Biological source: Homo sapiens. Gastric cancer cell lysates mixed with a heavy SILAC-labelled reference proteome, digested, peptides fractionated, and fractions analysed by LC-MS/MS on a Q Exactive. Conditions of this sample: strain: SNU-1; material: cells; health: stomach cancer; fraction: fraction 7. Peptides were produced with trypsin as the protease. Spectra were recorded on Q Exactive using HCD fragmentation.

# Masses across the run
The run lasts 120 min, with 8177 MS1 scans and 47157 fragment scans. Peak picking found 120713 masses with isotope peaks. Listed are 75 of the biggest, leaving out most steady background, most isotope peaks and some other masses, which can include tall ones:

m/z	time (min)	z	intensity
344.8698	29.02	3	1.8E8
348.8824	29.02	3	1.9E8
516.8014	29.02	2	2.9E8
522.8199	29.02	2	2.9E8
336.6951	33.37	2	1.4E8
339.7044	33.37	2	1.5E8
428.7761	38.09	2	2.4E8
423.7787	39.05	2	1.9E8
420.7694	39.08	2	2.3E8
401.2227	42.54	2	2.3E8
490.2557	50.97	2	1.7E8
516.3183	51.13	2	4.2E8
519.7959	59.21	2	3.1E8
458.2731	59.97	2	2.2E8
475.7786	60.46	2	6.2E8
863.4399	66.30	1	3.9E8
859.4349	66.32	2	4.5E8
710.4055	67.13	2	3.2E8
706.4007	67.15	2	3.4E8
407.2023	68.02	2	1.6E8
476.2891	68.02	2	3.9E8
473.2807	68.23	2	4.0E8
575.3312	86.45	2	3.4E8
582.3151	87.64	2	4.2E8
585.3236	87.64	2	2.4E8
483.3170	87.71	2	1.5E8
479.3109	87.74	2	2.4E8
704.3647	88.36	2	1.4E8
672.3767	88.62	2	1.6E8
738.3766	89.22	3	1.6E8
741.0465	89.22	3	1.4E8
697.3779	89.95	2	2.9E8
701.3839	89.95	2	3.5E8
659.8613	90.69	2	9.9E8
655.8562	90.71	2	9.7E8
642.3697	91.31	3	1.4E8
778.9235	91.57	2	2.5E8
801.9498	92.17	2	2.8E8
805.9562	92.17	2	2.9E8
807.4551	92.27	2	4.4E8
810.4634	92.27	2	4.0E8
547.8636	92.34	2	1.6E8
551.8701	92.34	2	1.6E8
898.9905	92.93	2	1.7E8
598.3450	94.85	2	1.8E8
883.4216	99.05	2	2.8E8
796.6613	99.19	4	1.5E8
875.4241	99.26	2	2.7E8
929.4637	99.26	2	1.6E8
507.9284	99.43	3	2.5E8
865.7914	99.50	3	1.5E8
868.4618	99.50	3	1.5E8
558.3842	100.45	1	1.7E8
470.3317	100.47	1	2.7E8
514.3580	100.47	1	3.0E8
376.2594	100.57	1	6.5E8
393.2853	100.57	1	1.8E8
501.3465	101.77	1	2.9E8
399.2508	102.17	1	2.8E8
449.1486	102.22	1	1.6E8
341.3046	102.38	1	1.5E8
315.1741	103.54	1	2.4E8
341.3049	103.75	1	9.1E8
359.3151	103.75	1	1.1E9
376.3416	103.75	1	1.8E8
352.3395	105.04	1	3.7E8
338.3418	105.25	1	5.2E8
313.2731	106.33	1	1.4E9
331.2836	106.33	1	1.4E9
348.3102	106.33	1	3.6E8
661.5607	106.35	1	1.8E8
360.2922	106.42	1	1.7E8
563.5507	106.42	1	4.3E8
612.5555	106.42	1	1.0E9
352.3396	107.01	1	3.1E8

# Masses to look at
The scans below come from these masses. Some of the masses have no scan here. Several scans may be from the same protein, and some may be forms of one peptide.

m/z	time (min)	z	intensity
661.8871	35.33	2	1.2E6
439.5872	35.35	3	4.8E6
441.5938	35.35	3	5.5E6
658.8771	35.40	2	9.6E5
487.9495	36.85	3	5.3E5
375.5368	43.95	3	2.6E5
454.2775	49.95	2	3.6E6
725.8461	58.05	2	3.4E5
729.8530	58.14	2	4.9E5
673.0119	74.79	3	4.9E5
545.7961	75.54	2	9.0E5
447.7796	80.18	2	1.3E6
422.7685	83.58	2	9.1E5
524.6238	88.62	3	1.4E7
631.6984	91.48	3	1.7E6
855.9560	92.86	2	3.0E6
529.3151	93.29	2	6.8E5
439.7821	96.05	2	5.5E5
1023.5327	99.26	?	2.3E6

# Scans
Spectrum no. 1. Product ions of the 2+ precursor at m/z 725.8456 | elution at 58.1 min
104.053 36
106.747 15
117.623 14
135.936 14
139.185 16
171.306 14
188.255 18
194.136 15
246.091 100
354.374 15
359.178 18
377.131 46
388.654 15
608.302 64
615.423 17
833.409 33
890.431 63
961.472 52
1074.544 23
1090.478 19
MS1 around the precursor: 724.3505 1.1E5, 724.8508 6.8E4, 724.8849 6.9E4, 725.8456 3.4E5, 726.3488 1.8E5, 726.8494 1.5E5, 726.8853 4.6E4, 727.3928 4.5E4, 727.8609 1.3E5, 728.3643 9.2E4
Leading candidate: MNMLAGPQPYGGSK
Confidence: 0.90
Peak assignments:
* 104.053 = immonium M
* 246.091 = b2
* 377.131 = b3
* 608.302 = y6
* 833.409 = y8
* 890.431 = y9
* 961.472 = y10
* 1074.544 = y11

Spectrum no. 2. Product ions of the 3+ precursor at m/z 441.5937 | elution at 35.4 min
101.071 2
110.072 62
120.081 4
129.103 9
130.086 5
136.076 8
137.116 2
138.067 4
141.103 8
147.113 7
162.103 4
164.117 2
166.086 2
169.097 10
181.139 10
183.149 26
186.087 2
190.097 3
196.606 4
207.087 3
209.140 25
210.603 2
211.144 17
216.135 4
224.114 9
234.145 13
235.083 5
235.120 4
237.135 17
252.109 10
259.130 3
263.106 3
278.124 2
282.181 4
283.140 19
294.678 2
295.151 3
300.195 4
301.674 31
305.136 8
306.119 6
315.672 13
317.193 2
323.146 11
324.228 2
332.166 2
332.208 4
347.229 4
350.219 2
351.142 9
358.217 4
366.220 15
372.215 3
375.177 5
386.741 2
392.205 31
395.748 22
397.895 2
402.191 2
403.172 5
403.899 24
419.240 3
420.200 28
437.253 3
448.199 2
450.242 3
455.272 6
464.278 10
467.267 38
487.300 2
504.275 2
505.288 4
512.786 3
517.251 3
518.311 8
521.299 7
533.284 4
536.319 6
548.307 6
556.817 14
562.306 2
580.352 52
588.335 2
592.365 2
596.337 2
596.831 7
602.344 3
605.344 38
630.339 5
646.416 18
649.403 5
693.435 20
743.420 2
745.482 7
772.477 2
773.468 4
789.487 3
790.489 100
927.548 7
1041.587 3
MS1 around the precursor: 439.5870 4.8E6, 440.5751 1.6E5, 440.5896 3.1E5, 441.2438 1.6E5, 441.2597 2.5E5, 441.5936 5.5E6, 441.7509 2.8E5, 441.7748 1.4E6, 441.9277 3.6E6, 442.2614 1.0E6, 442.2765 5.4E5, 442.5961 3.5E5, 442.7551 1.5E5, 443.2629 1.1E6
Leading candidate: LPANHPLLTGQR(+6)
Confidence: 0.99
Peak assignments:
* 101.071 = immonium Q
* 110.072 = immonium H
* 141.103 = internal-PA-CO
* 169.097 = internal-PA
* 181.139 = y1
* 183.149 = a2
* 186.087 = internal-AN
* 211.144 = b2
* 224.114 = internal-NH-CO
* 235.120 = internal-HP
* 252.109 = internal-NH
* 282.181 = b3
* 283.140 = internal-PAN
* 315.672 = b6 2+
* 323.146 = internal-ANH
* 324.228 = internal-PLL
* 366.220 = y3
* 372.215 = b7 2+
* 386.741 = y7-H2O 2+
* 395.748 = y7 2+
* 403.899 = y11 3+
* 420.200 = internal-PANH
* 450.242 = y4-NH3
* 455.272 = y8-H2O 2+
* 464.278 = y8 2+
* 467.267 = y4
* 505.288 = a5
* 512.786 = y9-NH3 2+
* 517.251 = internal-PANHP
* 521.299 = y9 2+
* 533.284 = b5
* 548.307 = y10-NH3 2+
* 556.817 = y10 2+
* 580.352 = y5
* 596.337 = y11-H2O 2+
* 596.831 = y11-NH3 2+
* 602.344 = a6
* 605.344 = y11 2+
* 630.339 = b6
* 693.435 = y6
* 743.420 = b7
* 772.477 = y7-H2O
* 773.468 = y7-NH3
* 790.489 = y7
* 927.548 = y8
* 1041.587 = y9

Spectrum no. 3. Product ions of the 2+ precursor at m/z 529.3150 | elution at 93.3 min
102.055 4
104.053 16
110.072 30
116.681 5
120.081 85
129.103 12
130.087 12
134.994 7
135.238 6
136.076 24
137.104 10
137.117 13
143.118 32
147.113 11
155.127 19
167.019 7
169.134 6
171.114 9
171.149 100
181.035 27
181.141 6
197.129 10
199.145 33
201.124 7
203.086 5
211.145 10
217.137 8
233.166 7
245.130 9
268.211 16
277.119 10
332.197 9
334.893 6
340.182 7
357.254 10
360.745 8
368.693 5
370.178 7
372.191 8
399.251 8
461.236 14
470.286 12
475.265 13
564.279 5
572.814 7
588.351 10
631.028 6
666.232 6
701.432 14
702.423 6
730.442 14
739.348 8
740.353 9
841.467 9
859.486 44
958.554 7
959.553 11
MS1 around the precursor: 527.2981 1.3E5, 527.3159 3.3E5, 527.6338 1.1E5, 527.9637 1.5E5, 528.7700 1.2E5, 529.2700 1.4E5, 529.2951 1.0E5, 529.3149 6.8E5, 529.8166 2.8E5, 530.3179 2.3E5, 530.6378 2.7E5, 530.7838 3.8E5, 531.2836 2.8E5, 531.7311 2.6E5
Leading candidate: VVEFLAMLK(+8)
Confidence: 0.99
Peak assignments:
* 102.055 = immonium E
* 104.053 = immonium M
* 120.081 = immonium F
* 137.117 = y1-H2O
* 155.127 = y1
* 171.149 = a2
* 199.145 = b2
* 203.086 = internal-AM
* 217.137 = internal-ML-CO
* 245.130 = internal-ML
* 268.211 = y2
* 277.119 = internal-EF
* 332.197 = internal-FLA
* 399.251 = y3
* 470.286 = y4
* 730.442 = y6
* 841.467 = y7-H2O
* 859.486 = y7
* 958.554 = y8

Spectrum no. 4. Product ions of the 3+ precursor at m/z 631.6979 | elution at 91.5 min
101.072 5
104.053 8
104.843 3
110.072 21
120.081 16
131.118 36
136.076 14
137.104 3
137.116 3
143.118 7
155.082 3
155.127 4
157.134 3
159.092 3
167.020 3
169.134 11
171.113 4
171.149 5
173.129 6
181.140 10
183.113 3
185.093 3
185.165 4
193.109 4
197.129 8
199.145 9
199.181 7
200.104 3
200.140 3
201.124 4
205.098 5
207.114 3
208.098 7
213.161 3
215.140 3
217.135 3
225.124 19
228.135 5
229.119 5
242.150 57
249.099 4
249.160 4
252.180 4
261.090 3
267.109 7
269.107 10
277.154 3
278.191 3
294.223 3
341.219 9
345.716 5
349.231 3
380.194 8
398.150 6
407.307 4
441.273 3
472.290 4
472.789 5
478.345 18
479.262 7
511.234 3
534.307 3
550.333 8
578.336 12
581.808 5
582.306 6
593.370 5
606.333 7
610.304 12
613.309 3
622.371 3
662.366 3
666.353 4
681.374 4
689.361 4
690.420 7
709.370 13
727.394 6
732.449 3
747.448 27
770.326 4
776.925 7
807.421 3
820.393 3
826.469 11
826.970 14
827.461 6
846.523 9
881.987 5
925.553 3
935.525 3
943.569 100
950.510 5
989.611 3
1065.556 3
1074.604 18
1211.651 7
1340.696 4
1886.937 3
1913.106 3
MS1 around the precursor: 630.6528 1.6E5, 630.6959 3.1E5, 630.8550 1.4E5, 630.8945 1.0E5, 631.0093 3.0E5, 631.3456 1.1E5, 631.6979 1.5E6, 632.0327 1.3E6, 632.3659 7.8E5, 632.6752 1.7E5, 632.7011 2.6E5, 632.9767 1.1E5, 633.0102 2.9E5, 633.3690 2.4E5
Leading candidate: LQVVLEHMPVGPDAILR(+6)
Confidence: 0.99
Peak assignments:
* 101.072 = immonium Q
* 104.053 = immonium M
* 110.072 = immonium H
* 155.082 = internal-GP
* 169.134 = internal-PV-CO
* 171.149 = internal-VV-CO
* 181.140 = y1
* 185.165 = internal-VL-CO
* 197.129 = internal-PV
* 199.145 = internal-VV
* 200.140 = internal-QV-CO
* 213.161 = internal-VL
* 225.124 = b2-NH3
* 228.135 = internal-QV
* 242.150 = b2
* 249.099 = internal-EH-H2O
* 267.109 = internal-EH
* 269.107 = internal-HM
* 294.223 = y2
* 341.219 = b3
* 345.716 = y6 2+
* 380.194 = internal-LEH
* 398.150 = internal-EHM
* 407.307 = y3
* 441.273 = internal-VVLE
* 472.290 = y9 2+
* 472.789 = y9 2+ iso1
* 478.345 = y4
* 479.262 = internal-VLEH
* 511.234 = internal-LEHM
* 593.370 = y5
* 606.333 = y11 2+
* 690.420 = y6
* 727.394 = y13 2+
* 747.448 = y7
* 776.925 = y14 2+
* 826.469 = y15 2+
* 826.970 = y15 2+ iso1
* 846.523 = y8
* 881.987 = y16-NH3 2+
* 925.553 = y9-H2O
* 943.569 = y9
* 950.510 = b8
* 1074.604 = y10
* 1211.651 = y11
* 1340.696 = y12

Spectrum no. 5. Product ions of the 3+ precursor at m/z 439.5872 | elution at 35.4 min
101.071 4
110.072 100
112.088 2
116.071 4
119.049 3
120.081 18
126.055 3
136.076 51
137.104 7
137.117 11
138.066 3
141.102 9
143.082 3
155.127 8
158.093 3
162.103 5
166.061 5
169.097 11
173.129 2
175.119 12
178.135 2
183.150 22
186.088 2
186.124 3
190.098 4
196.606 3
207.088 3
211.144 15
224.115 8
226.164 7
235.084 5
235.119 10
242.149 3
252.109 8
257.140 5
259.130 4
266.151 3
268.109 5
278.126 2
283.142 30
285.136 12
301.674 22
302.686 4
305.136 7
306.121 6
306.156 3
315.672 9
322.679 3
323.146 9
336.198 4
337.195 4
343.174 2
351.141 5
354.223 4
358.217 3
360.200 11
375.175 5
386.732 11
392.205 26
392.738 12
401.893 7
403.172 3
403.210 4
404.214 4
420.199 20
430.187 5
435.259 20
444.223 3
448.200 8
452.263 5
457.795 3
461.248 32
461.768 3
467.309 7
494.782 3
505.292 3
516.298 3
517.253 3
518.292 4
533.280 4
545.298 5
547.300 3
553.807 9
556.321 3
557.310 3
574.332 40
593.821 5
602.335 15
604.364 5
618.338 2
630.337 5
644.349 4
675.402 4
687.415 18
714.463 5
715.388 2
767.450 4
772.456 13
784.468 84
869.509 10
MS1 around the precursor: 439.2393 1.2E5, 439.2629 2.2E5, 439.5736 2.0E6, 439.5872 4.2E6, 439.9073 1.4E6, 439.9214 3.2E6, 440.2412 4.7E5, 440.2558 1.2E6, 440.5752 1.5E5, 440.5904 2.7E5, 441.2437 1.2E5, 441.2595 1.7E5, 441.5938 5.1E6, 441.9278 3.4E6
Compared with scan 2, the neutral mass is about 6.02 Da lighter. Recurring here: scan 2's b2, b5, b6 and b6 2+. Shifted by that mass: scan 2's y1 to 175.119, y3 to 360.200, y4 to 461.248, y5 to 574.332, y6 to 687.415.
Leading candidate: LPANHPLLTGQR
Confidence: 0.99
Peak assignments:
* 101.071 = immonium Q
* 110.072 = immonium H
* 112.088 = immonium R-NH3
* 141.102 = internal-PA-CO
* 158.093 = y1-NH3
* 169.097 = internal-PA
* 175.119 = y1
* 183.150 = a2
* 186.088 = internal-AN
* 211.144 = b2
* 224.115 = internal-NH-CO
* 235.119 = internal-HP
* 252.109 = internal-NH
* 283.142 = internal-PAN
* 315.672 = b6 2+
* 323.146 = internal-ANH
* 343.174 = y3-NH3
* 360.200 = y3
* 392.738 = y7 2+
* 401.893 = y11 3+
* 420.199 = internal-PANH
* 444.223 = y4-NH3
* 452.263 = y8-H2O 2+
* 461.248 = y4
* 505.292 = a5
* 517.253 = internal-PANHP
* 518.292 = y9 2+
* 533.280 = b5
* 545.298 = y10-NH3 2+
* 553.807 = y10 2+
* 556.321 = y5-H2O
* 557.310 = y5-NH3
* 574.332 = y5
* 593.821 = y11-NH3 2+
* 602.335 = y11 2+
* 630.337 = b6
* 687.415 = y6
* 767.450 = y7-NH3
* 784.468 = y7

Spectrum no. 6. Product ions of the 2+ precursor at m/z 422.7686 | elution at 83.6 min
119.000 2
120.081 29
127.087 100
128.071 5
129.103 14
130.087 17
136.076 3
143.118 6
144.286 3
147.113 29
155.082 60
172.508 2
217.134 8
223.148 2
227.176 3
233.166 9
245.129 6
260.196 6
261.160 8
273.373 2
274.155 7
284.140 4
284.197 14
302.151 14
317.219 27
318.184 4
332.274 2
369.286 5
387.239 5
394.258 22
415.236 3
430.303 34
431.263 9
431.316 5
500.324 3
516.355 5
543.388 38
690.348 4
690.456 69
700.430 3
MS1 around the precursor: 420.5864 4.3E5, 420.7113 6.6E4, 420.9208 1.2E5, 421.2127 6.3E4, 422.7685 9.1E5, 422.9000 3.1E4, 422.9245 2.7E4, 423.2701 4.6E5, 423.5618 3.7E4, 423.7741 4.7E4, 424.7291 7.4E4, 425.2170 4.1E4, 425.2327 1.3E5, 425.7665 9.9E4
Leading candidate: GPFLLGIK
Confidence: 0.99
Peak assignments:
* 120.081 = immonium F
* 127.087 = a2
* 129.103 = y1-H2O
* 130.087 = y1-NH3
* 147.113 = y1
* 155.082 = b2
* 217.134 = internal-PF-CO
* 227.176 = internal-LL
* 233.166 = internal-FL-CO
* 245.129 = internal-PF
* 260.196 = y2
* 261.160 = internal-FL
* 274.155 = a3
* 284.140 = b3-H2O
* 284.197 = internal-LLG
* 302.151 = b3
* 317.219 = y3
* 387.239 = a4
* 394.258 = y7 2+
* 415.236 = b4
* 430.303 = y4
* 431.263 = internal-FLLG
* 543.388 = y5
* 690.456 = y6

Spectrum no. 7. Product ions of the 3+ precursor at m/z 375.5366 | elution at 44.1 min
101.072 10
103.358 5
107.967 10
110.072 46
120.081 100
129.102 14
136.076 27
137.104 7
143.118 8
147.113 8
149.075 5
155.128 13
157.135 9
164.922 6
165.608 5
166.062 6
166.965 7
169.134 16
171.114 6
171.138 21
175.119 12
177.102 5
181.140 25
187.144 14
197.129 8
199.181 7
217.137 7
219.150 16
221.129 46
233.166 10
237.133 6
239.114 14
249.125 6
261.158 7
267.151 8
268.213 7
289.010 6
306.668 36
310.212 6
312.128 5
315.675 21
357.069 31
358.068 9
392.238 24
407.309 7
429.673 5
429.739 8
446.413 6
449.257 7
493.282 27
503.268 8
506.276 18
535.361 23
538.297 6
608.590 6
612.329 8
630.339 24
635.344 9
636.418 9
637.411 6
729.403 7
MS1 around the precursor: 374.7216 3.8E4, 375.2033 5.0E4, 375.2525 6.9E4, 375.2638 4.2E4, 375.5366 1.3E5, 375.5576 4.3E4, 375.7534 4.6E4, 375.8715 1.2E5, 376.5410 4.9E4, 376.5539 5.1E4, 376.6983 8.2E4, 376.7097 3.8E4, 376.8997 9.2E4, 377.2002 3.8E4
Leading candidate: TFFVHTPNR(+6)
Confidence: 0.99
Peak assignments:
* 110.072 = immonium H
* 120.081 = immonium F
* 181.140 = y1
* 221.129 = a2
* 237.133 = internal-VH
* 239.114 = internal-HT
* 249.125 = b2
* 306.668 = y5-H2O 2+
* 315.675 = y5 2+
* 392.238 = y3
* 429.739 = y7-H2O 2+
* 493.282 = y4
* 503.268 = y8-H2O 2+
* 612.329 = y5-H2O
* 630.339 = y5
* 729.403 = y6

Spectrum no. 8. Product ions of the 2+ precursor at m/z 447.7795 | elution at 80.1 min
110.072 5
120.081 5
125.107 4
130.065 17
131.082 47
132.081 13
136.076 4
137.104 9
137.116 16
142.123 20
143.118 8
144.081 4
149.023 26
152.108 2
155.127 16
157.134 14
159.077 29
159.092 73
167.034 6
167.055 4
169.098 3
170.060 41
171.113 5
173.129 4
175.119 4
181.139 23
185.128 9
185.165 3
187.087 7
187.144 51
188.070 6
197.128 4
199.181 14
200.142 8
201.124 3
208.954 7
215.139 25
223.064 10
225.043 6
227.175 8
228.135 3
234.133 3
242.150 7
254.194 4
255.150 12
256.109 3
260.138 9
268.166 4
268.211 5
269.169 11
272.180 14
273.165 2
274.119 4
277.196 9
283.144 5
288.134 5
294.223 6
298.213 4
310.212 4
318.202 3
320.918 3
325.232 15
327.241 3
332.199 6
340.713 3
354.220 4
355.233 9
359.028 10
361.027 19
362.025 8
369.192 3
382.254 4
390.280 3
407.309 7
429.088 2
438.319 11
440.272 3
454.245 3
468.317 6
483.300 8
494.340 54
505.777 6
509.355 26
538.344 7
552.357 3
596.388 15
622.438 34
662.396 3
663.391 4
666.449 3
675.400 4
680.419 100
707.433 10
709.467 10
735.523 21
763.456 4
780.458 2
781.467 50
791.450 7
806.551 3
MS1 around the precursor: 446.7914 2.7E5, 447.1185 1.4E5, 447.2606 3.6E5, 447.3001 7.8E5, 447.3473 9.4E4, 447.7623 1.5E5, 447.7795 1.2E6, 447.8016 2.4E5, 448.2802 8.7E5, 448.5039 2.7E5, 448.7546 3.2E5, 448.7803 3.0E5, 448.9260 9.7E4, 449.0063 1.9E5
Leading candidate: ITWSIIR(+6)
Confidence: 0.99
Peak assignments:
* 159.092 = immonium W
* 181.139 = y1
* 187.144 = a2
* 197.128 = b2-H2O
* 215.139 = b2
* 277.196 = y2-NH3
* 294.223 = y2
* 332.199 = y5-NH3 2+
* 340.713 = y5 2+
* 390.280 = y3-NH3
* 407.309 = y3
* 494.340 = y4
* 663.391 = y5-NH3
* 680.419 = y5
* 763.456 = y6-H2O
* 781.467 = y6

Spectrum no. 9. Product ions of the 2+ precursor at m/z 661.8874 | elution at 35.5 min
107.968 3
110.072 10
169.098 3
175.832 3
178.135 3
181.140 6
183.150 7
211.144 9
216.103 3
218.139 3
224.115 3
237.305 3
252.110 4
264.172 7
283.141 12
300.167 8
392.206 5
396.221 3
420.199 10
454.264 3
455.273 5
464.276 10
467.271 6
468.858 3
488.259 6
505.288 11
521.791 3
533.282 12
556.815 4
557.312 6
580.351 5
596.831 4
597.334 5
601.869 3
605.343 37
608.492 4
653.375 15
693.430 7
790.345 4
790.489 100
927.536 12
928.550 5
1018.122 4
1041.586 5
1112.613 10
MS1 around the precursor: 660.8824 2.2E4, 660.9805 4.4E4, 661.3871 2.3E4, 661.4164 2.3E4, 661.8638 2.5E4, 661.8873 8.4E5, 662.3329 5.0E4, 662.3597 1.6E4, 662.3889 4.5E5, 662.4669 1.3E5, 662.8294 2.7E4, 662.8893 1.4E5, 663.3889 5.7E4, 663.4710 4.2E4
The same neutral mass as scan 2, in a different charge state and at about the same time. Recurring here: scan 2's y5, y6, y7, y8, y8 2+, y9, y10 2+ and y11 2+.
Leading candidate: LPANHPLLTGQR(+6)
Confidence: 0.99
Peak assignments:
* 110.072 = immonium H
* 169.098 = internal-PA
* 181.140 = y1
* 183.150 = a2
* 211.144 = b2
* 224.115 = internal-NH-CO
* 252.110 = internal-NH
* 264.172 = b3-H2O
* 283.141 = internal-PAN
* 396.221 = b4
* 420.199 = internal-PANH
* 455.273 = y8-H2O 2+
* 464.276 = y8 2+
* 467.271 = y4
* 505.288 = a5
* 533.282 = b5
* 556.815 = y10 2+
* 580.351 = y5
* 596.831 = y11-NH3 2+
* 597.334 = y11-NH3 2+ iso1
* 605.343 = y11 2+
* 653.375 = precursor-NH3 2+
* 693.430 = y6
* 790.489 = y7
* 927.536 = y8
* 1041.586 = y9
* 1112.613 = y10

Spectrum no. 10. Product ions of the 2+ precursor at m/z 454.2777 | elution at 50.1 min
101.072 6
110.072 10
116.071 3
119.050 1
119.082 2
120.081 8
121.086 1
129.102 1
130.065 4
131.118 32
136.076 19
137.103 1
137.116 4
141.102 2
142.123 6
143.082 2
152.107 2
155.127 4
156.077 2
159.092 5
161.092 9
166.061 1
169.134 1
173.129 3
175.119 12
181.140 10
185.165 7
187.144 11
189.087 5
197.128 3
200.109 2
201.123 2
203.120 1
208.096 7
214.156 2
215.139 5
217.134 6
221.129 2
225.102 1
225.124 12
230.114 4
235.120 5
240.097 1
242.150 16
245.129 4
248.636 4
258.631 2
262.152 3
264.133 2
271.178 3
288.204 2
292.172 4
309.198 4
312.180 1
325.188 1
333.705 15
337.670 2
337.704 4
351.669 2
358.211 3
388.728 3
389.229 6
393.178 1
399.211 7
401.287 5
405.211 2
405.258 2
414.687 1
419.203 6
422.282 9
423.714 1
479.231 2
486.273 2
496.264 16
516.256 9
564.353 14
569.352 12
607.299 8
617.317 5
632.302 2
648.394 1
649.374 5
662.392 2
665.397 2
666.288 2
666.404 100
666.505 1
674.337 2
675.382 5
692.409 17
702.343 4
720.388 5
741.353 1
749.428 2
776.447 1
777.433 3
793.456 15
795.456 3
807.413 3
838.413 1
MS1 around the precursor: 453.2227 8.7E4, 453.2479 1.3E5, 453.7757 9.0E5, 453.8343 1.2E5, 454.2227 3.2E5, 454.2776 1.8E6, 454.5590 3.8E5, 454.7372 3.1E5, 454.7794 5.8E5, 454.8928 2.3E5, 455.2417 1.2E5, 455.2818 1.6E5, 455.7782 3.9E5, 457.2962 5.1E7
Leading candidate: LQPFLQR(+6)
Confidence: 0.99
Peak assignments:
* 101.072 = immonium Q
* 120.081 = immonium F
* 121.086 = immonium F iso1
* 181.140 = y1
* 214.156 = a2
* 225.124 = b2-NH3
* 242.150 = b2
* 292.172 = y2-NH3
* 309.198 = y2
* 333.705 = y5 2+
* 358.211 = internal-PFL
* 405.258 = y3-NH3
* 422.282 = y3
* 486.273 = b4
* 569.352 = y4
* 649.374 = y5-NH3
* 666.404 = y5
* 777.433 = y6-NH3

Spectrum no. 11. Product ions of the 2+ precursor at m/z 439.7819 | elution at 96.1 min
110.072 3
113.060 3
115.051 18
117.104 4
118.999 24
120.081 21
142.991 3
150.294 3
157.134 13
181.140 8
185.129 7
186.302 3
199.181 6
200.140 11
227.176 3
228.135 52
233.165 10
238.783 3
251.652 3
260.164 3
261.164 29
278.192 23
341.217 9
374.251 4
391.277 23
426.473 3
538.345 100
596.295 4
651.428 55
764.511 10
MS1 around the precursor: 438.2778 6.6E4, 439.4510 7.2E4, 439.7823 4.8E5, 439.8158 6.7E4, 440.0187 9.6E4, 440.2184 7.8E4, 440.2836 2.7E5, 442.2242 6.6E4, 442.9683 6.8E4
Leading candidate: GGILLFPR(+6)
Confidence: 0.70
Peak assignments:
* 115.051 = b2
* 120.081 = immonium F
* 181.140 = y1
* 199.181 = internal-IL-CO
* 200.140 = a3
* 227.176 = internal-IL
* 228.135 = b3
* 261.164 = y2-NH3
* 278.192 = y2
* 341.217 = b4
* 374.251 = y6-NH3 2+
* 538.345 = y4
* 651.428 = y5
* 764.511 = y6

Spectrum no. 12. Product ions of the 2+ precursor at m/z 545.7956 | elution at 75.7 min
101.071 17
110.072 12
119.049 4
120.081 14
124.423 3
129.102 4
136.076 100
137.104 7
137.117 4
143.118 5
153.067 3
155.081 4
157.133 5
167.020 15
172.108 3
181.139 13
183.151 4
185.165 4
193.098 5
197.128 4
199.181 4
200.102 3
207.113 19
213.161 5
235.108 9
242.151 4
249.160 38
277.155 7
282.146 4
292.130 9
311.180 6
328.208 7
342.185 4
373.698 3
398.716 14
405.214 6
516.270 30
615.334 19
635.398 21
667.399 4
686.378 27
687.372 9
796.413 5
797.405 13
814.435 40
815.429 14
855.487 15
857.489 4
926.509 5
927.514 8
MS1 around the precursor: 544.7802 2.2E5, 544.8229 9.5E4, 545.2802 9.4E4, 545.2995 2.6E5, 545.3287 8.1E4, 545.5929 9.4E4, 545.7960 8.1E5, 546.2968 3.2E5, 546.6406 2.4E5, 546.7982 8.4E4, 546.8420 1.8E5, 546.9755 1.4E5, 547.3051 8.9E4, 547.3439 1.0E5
Leading candidate: YLQAVGMFR(+6)
Confidence: 0.99
Peak assignments:
* 101.071 = immonium Q
* 120.081 = immonium F
* 136.076 = immonium Y
* 172.108 = internal-QA-CO
* 181.139 = y1
* 200.102 = internal-QA
* 242.151 = internal-LQ
* 249.160 = a2
* 277.155 = b2
* 311.180 = y2-NH3
* 328.208 = y2
* 405.214 = b3
* 516.270 = y4
* 615.334 = y5
* 686.378 = y6
* 797.405 = y7-NH3
* 814.435 = y7
* 927.514 = y8

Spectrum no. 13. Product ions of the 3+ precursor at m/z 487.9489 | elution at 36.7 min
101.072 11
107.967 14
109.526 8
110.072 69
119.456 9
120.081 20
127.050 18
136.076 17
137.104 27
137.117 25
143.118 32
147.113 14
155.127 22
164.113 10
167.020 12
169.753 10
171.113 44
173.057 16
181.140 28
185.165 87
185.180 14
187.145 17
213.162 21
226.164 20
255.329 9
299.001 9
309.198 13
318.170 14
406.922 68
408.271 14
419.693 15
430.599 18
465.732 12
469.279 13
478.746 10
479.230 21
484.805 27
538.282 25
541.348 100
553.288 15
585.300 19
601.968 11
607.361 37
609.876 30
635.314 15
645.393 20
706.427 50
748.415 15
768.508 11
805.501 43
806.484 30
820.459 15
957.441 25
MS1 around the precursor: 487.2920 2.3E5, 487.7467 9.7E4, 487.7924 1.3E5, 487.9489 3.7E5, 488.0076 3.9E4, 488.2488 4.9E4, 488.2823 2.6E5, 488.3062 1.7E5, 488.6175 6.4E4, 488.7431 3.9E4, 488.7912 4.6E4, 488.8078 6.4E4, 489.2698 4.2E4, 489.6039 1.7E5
Leading candidate: GDAHLR(+6)PTSLVQR(+6)
Confidence: 0.99
Peak assignments:
* 101.072 = immonium Q
* 110.072 = immonium H
* 164.113 = y1-NH3
* 173.057 = b2
* 181.140 = y1
* 309.198 = y2
* 406.922 = y10 3+
* 408.271 = y3
* 430.599 = y11 3+
* 484.805 = y8 2+
* 541.348 = y9 2+
* 609.876 = y10 2+
* 645.393 = y11 2+
* 806.484 = y7

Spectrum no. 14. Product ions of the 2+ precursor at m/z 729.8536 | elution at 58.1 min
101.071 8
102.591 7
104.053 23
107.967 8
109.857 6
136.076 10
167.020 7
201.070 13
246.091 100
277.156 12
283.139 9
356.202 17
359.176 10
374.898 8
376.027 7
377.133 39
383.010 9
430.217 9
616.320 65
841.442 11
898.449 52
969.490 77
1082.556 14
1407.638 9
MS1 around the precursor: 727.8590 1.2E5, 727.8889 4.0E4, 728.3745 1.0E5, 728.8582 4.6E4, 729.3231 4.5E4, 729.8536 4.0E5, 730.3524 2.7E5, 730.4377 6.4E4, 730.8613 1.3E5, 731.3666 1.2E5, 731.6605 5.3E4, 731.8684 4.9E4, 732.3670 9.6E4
Relative to scan 1, the neutral mass is about 8.02 Da heavier. Recurring here: scan 1's b2 and b3. Shifted by that mass: that scan's y6 to 616.320, y8 to 841.442, y9 to 898.449, y10 to 969.490.
Leading candidate: MNMLAGPQPYGGSK(+8)
Confidence: 0.99
Peak assignments:
* 101.071 = immonium Q
* 104.053 = immonium M
* 136.076 = immonium Y
* 246.091 = b2
* 283.139 = internal-GPQ
* 356.202 = y4
* 359.176 = internal-NML
* 377.133 = b3
* 616.320 = y6
* 841.442 = y8
* 898.449 = y9
* 969.490 = y10

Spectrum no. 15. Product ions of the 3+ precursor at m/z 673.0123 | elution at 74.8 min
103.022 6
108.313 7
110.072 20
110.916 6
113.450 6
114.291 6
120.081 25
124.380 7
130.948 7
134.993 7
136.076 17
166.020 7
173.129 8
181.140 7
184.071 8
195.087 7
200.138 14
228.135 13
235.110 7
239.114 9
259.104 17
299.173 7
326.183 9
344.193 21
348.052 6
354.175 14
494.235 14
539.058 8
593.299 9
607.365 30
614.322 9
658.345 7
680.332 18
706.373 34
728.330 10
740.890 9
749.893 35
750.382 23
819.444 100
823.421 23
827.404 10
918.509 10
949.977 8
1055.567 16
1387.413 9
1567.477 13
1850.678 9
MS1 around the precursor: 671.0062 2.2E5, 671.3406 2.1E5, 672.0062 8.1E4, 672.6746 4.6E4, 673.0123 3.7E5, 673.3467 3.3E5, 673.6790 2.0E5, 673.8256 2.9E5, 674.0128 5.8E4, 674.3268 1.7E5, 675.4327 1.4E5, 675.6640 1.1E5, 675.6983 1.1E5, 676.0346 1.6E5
Leading candidate: GSGGLFSPSTAHVPDGALGQR(+6)
Confidence: 0.99
Peak assignments:
* 110.072 = immonium H
* 120.081 = immonium F
* 181.140 = y1
* 184.071 = b3-H2O
* 228.135 = internal-GGL
* 235.110 = internal-FS
* 259.104 = b4
* 299.173 = internal-LGQ
* 354.175 = b5-H2O
* 494.235 = internal-PSTAH
* 607.365 = y6
* 614.322 = y12 2+
* 706.373 = y14 2+
* 740.890 = y15-H2O 2+
* 749.893 = y15 2+
* 819.444 = y8
* 823.421 = y16 2+
* 918.509 = y9
* 1055.567 = y10

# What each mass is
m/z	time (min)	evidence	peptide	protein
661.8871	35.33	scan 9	LPANHPLLTGQR(+6)	ATP6V1A
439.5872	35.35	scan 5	LPANHPLLTGQR	ATP6V1A
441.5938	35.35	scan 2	LPANHPLLTGQR(+6)	ATP6V1A
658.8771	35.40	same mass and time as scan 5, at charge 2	LPANHPLLTGQR	ATP6V1A
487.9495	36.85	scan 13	GDAHLR(+6)PTSLVQR(+6)	TNKS1BP1
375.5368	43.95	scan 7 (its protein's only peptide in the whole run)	TFFVHTPNR(+6)	PDPK1 (rests on one peptide)
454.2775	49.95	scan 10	LQPFLQR(+6)	BAG6
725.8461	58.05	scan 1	MNMLAGPQPYGGSK	TNKS1BP1
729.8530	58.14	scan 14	MNMLAGPQPYGGSK(+8)	TNKS1BP1
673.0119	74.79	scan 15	GSGGLFSPSTAHVPDGALGQR(+6)	TNKS1BP1
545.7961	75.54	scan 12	YLQAVGMFR(+6)	ACO1
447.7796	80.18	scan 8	ITWSIIR(+6)	ATP6V1A
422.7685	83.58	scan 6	GPFLLGIK	ACO1
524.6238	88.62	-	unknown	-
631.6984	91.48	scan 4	LQVVLEHMPVGPDAILR(+6)	BAG6
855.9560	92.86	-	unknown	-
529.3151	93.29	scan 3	VVEFLAMLK(+8)	MAGEC1
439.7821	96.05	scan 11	GGILLFPR(+6) (uncertain)	-
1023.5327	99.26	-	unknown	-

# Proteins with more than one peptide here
- Scans 1, 13, 14 and 15: 3 peptides of 182 kDa tankyrase-1-binding protein (TNKS1BP1, Q9C0C2). These scans cover residues 81-94, 414-426 and 1023-1043 of its 1729 residues.
- Scans 2, 5, 8 and 9: 2 peptides of V-type proton ATPase catalytic subunit A (ATP6V1A, P38606). These scans cover residues 221-232 and 565-571 of its 617 residues.
- Scans 4 and 10: 2 peptides of Large proline-rich protein BAG6 (BAG6, P46379). These scans cover residues 290-296 and 922-938 of its 1132 residues.
- Scans 6 and 12: 2 peptides of Cytoplasmic aconitate hydratase (ACO1, P21399). These scans cover residues 336-344 and 786-793 of its 889 residues.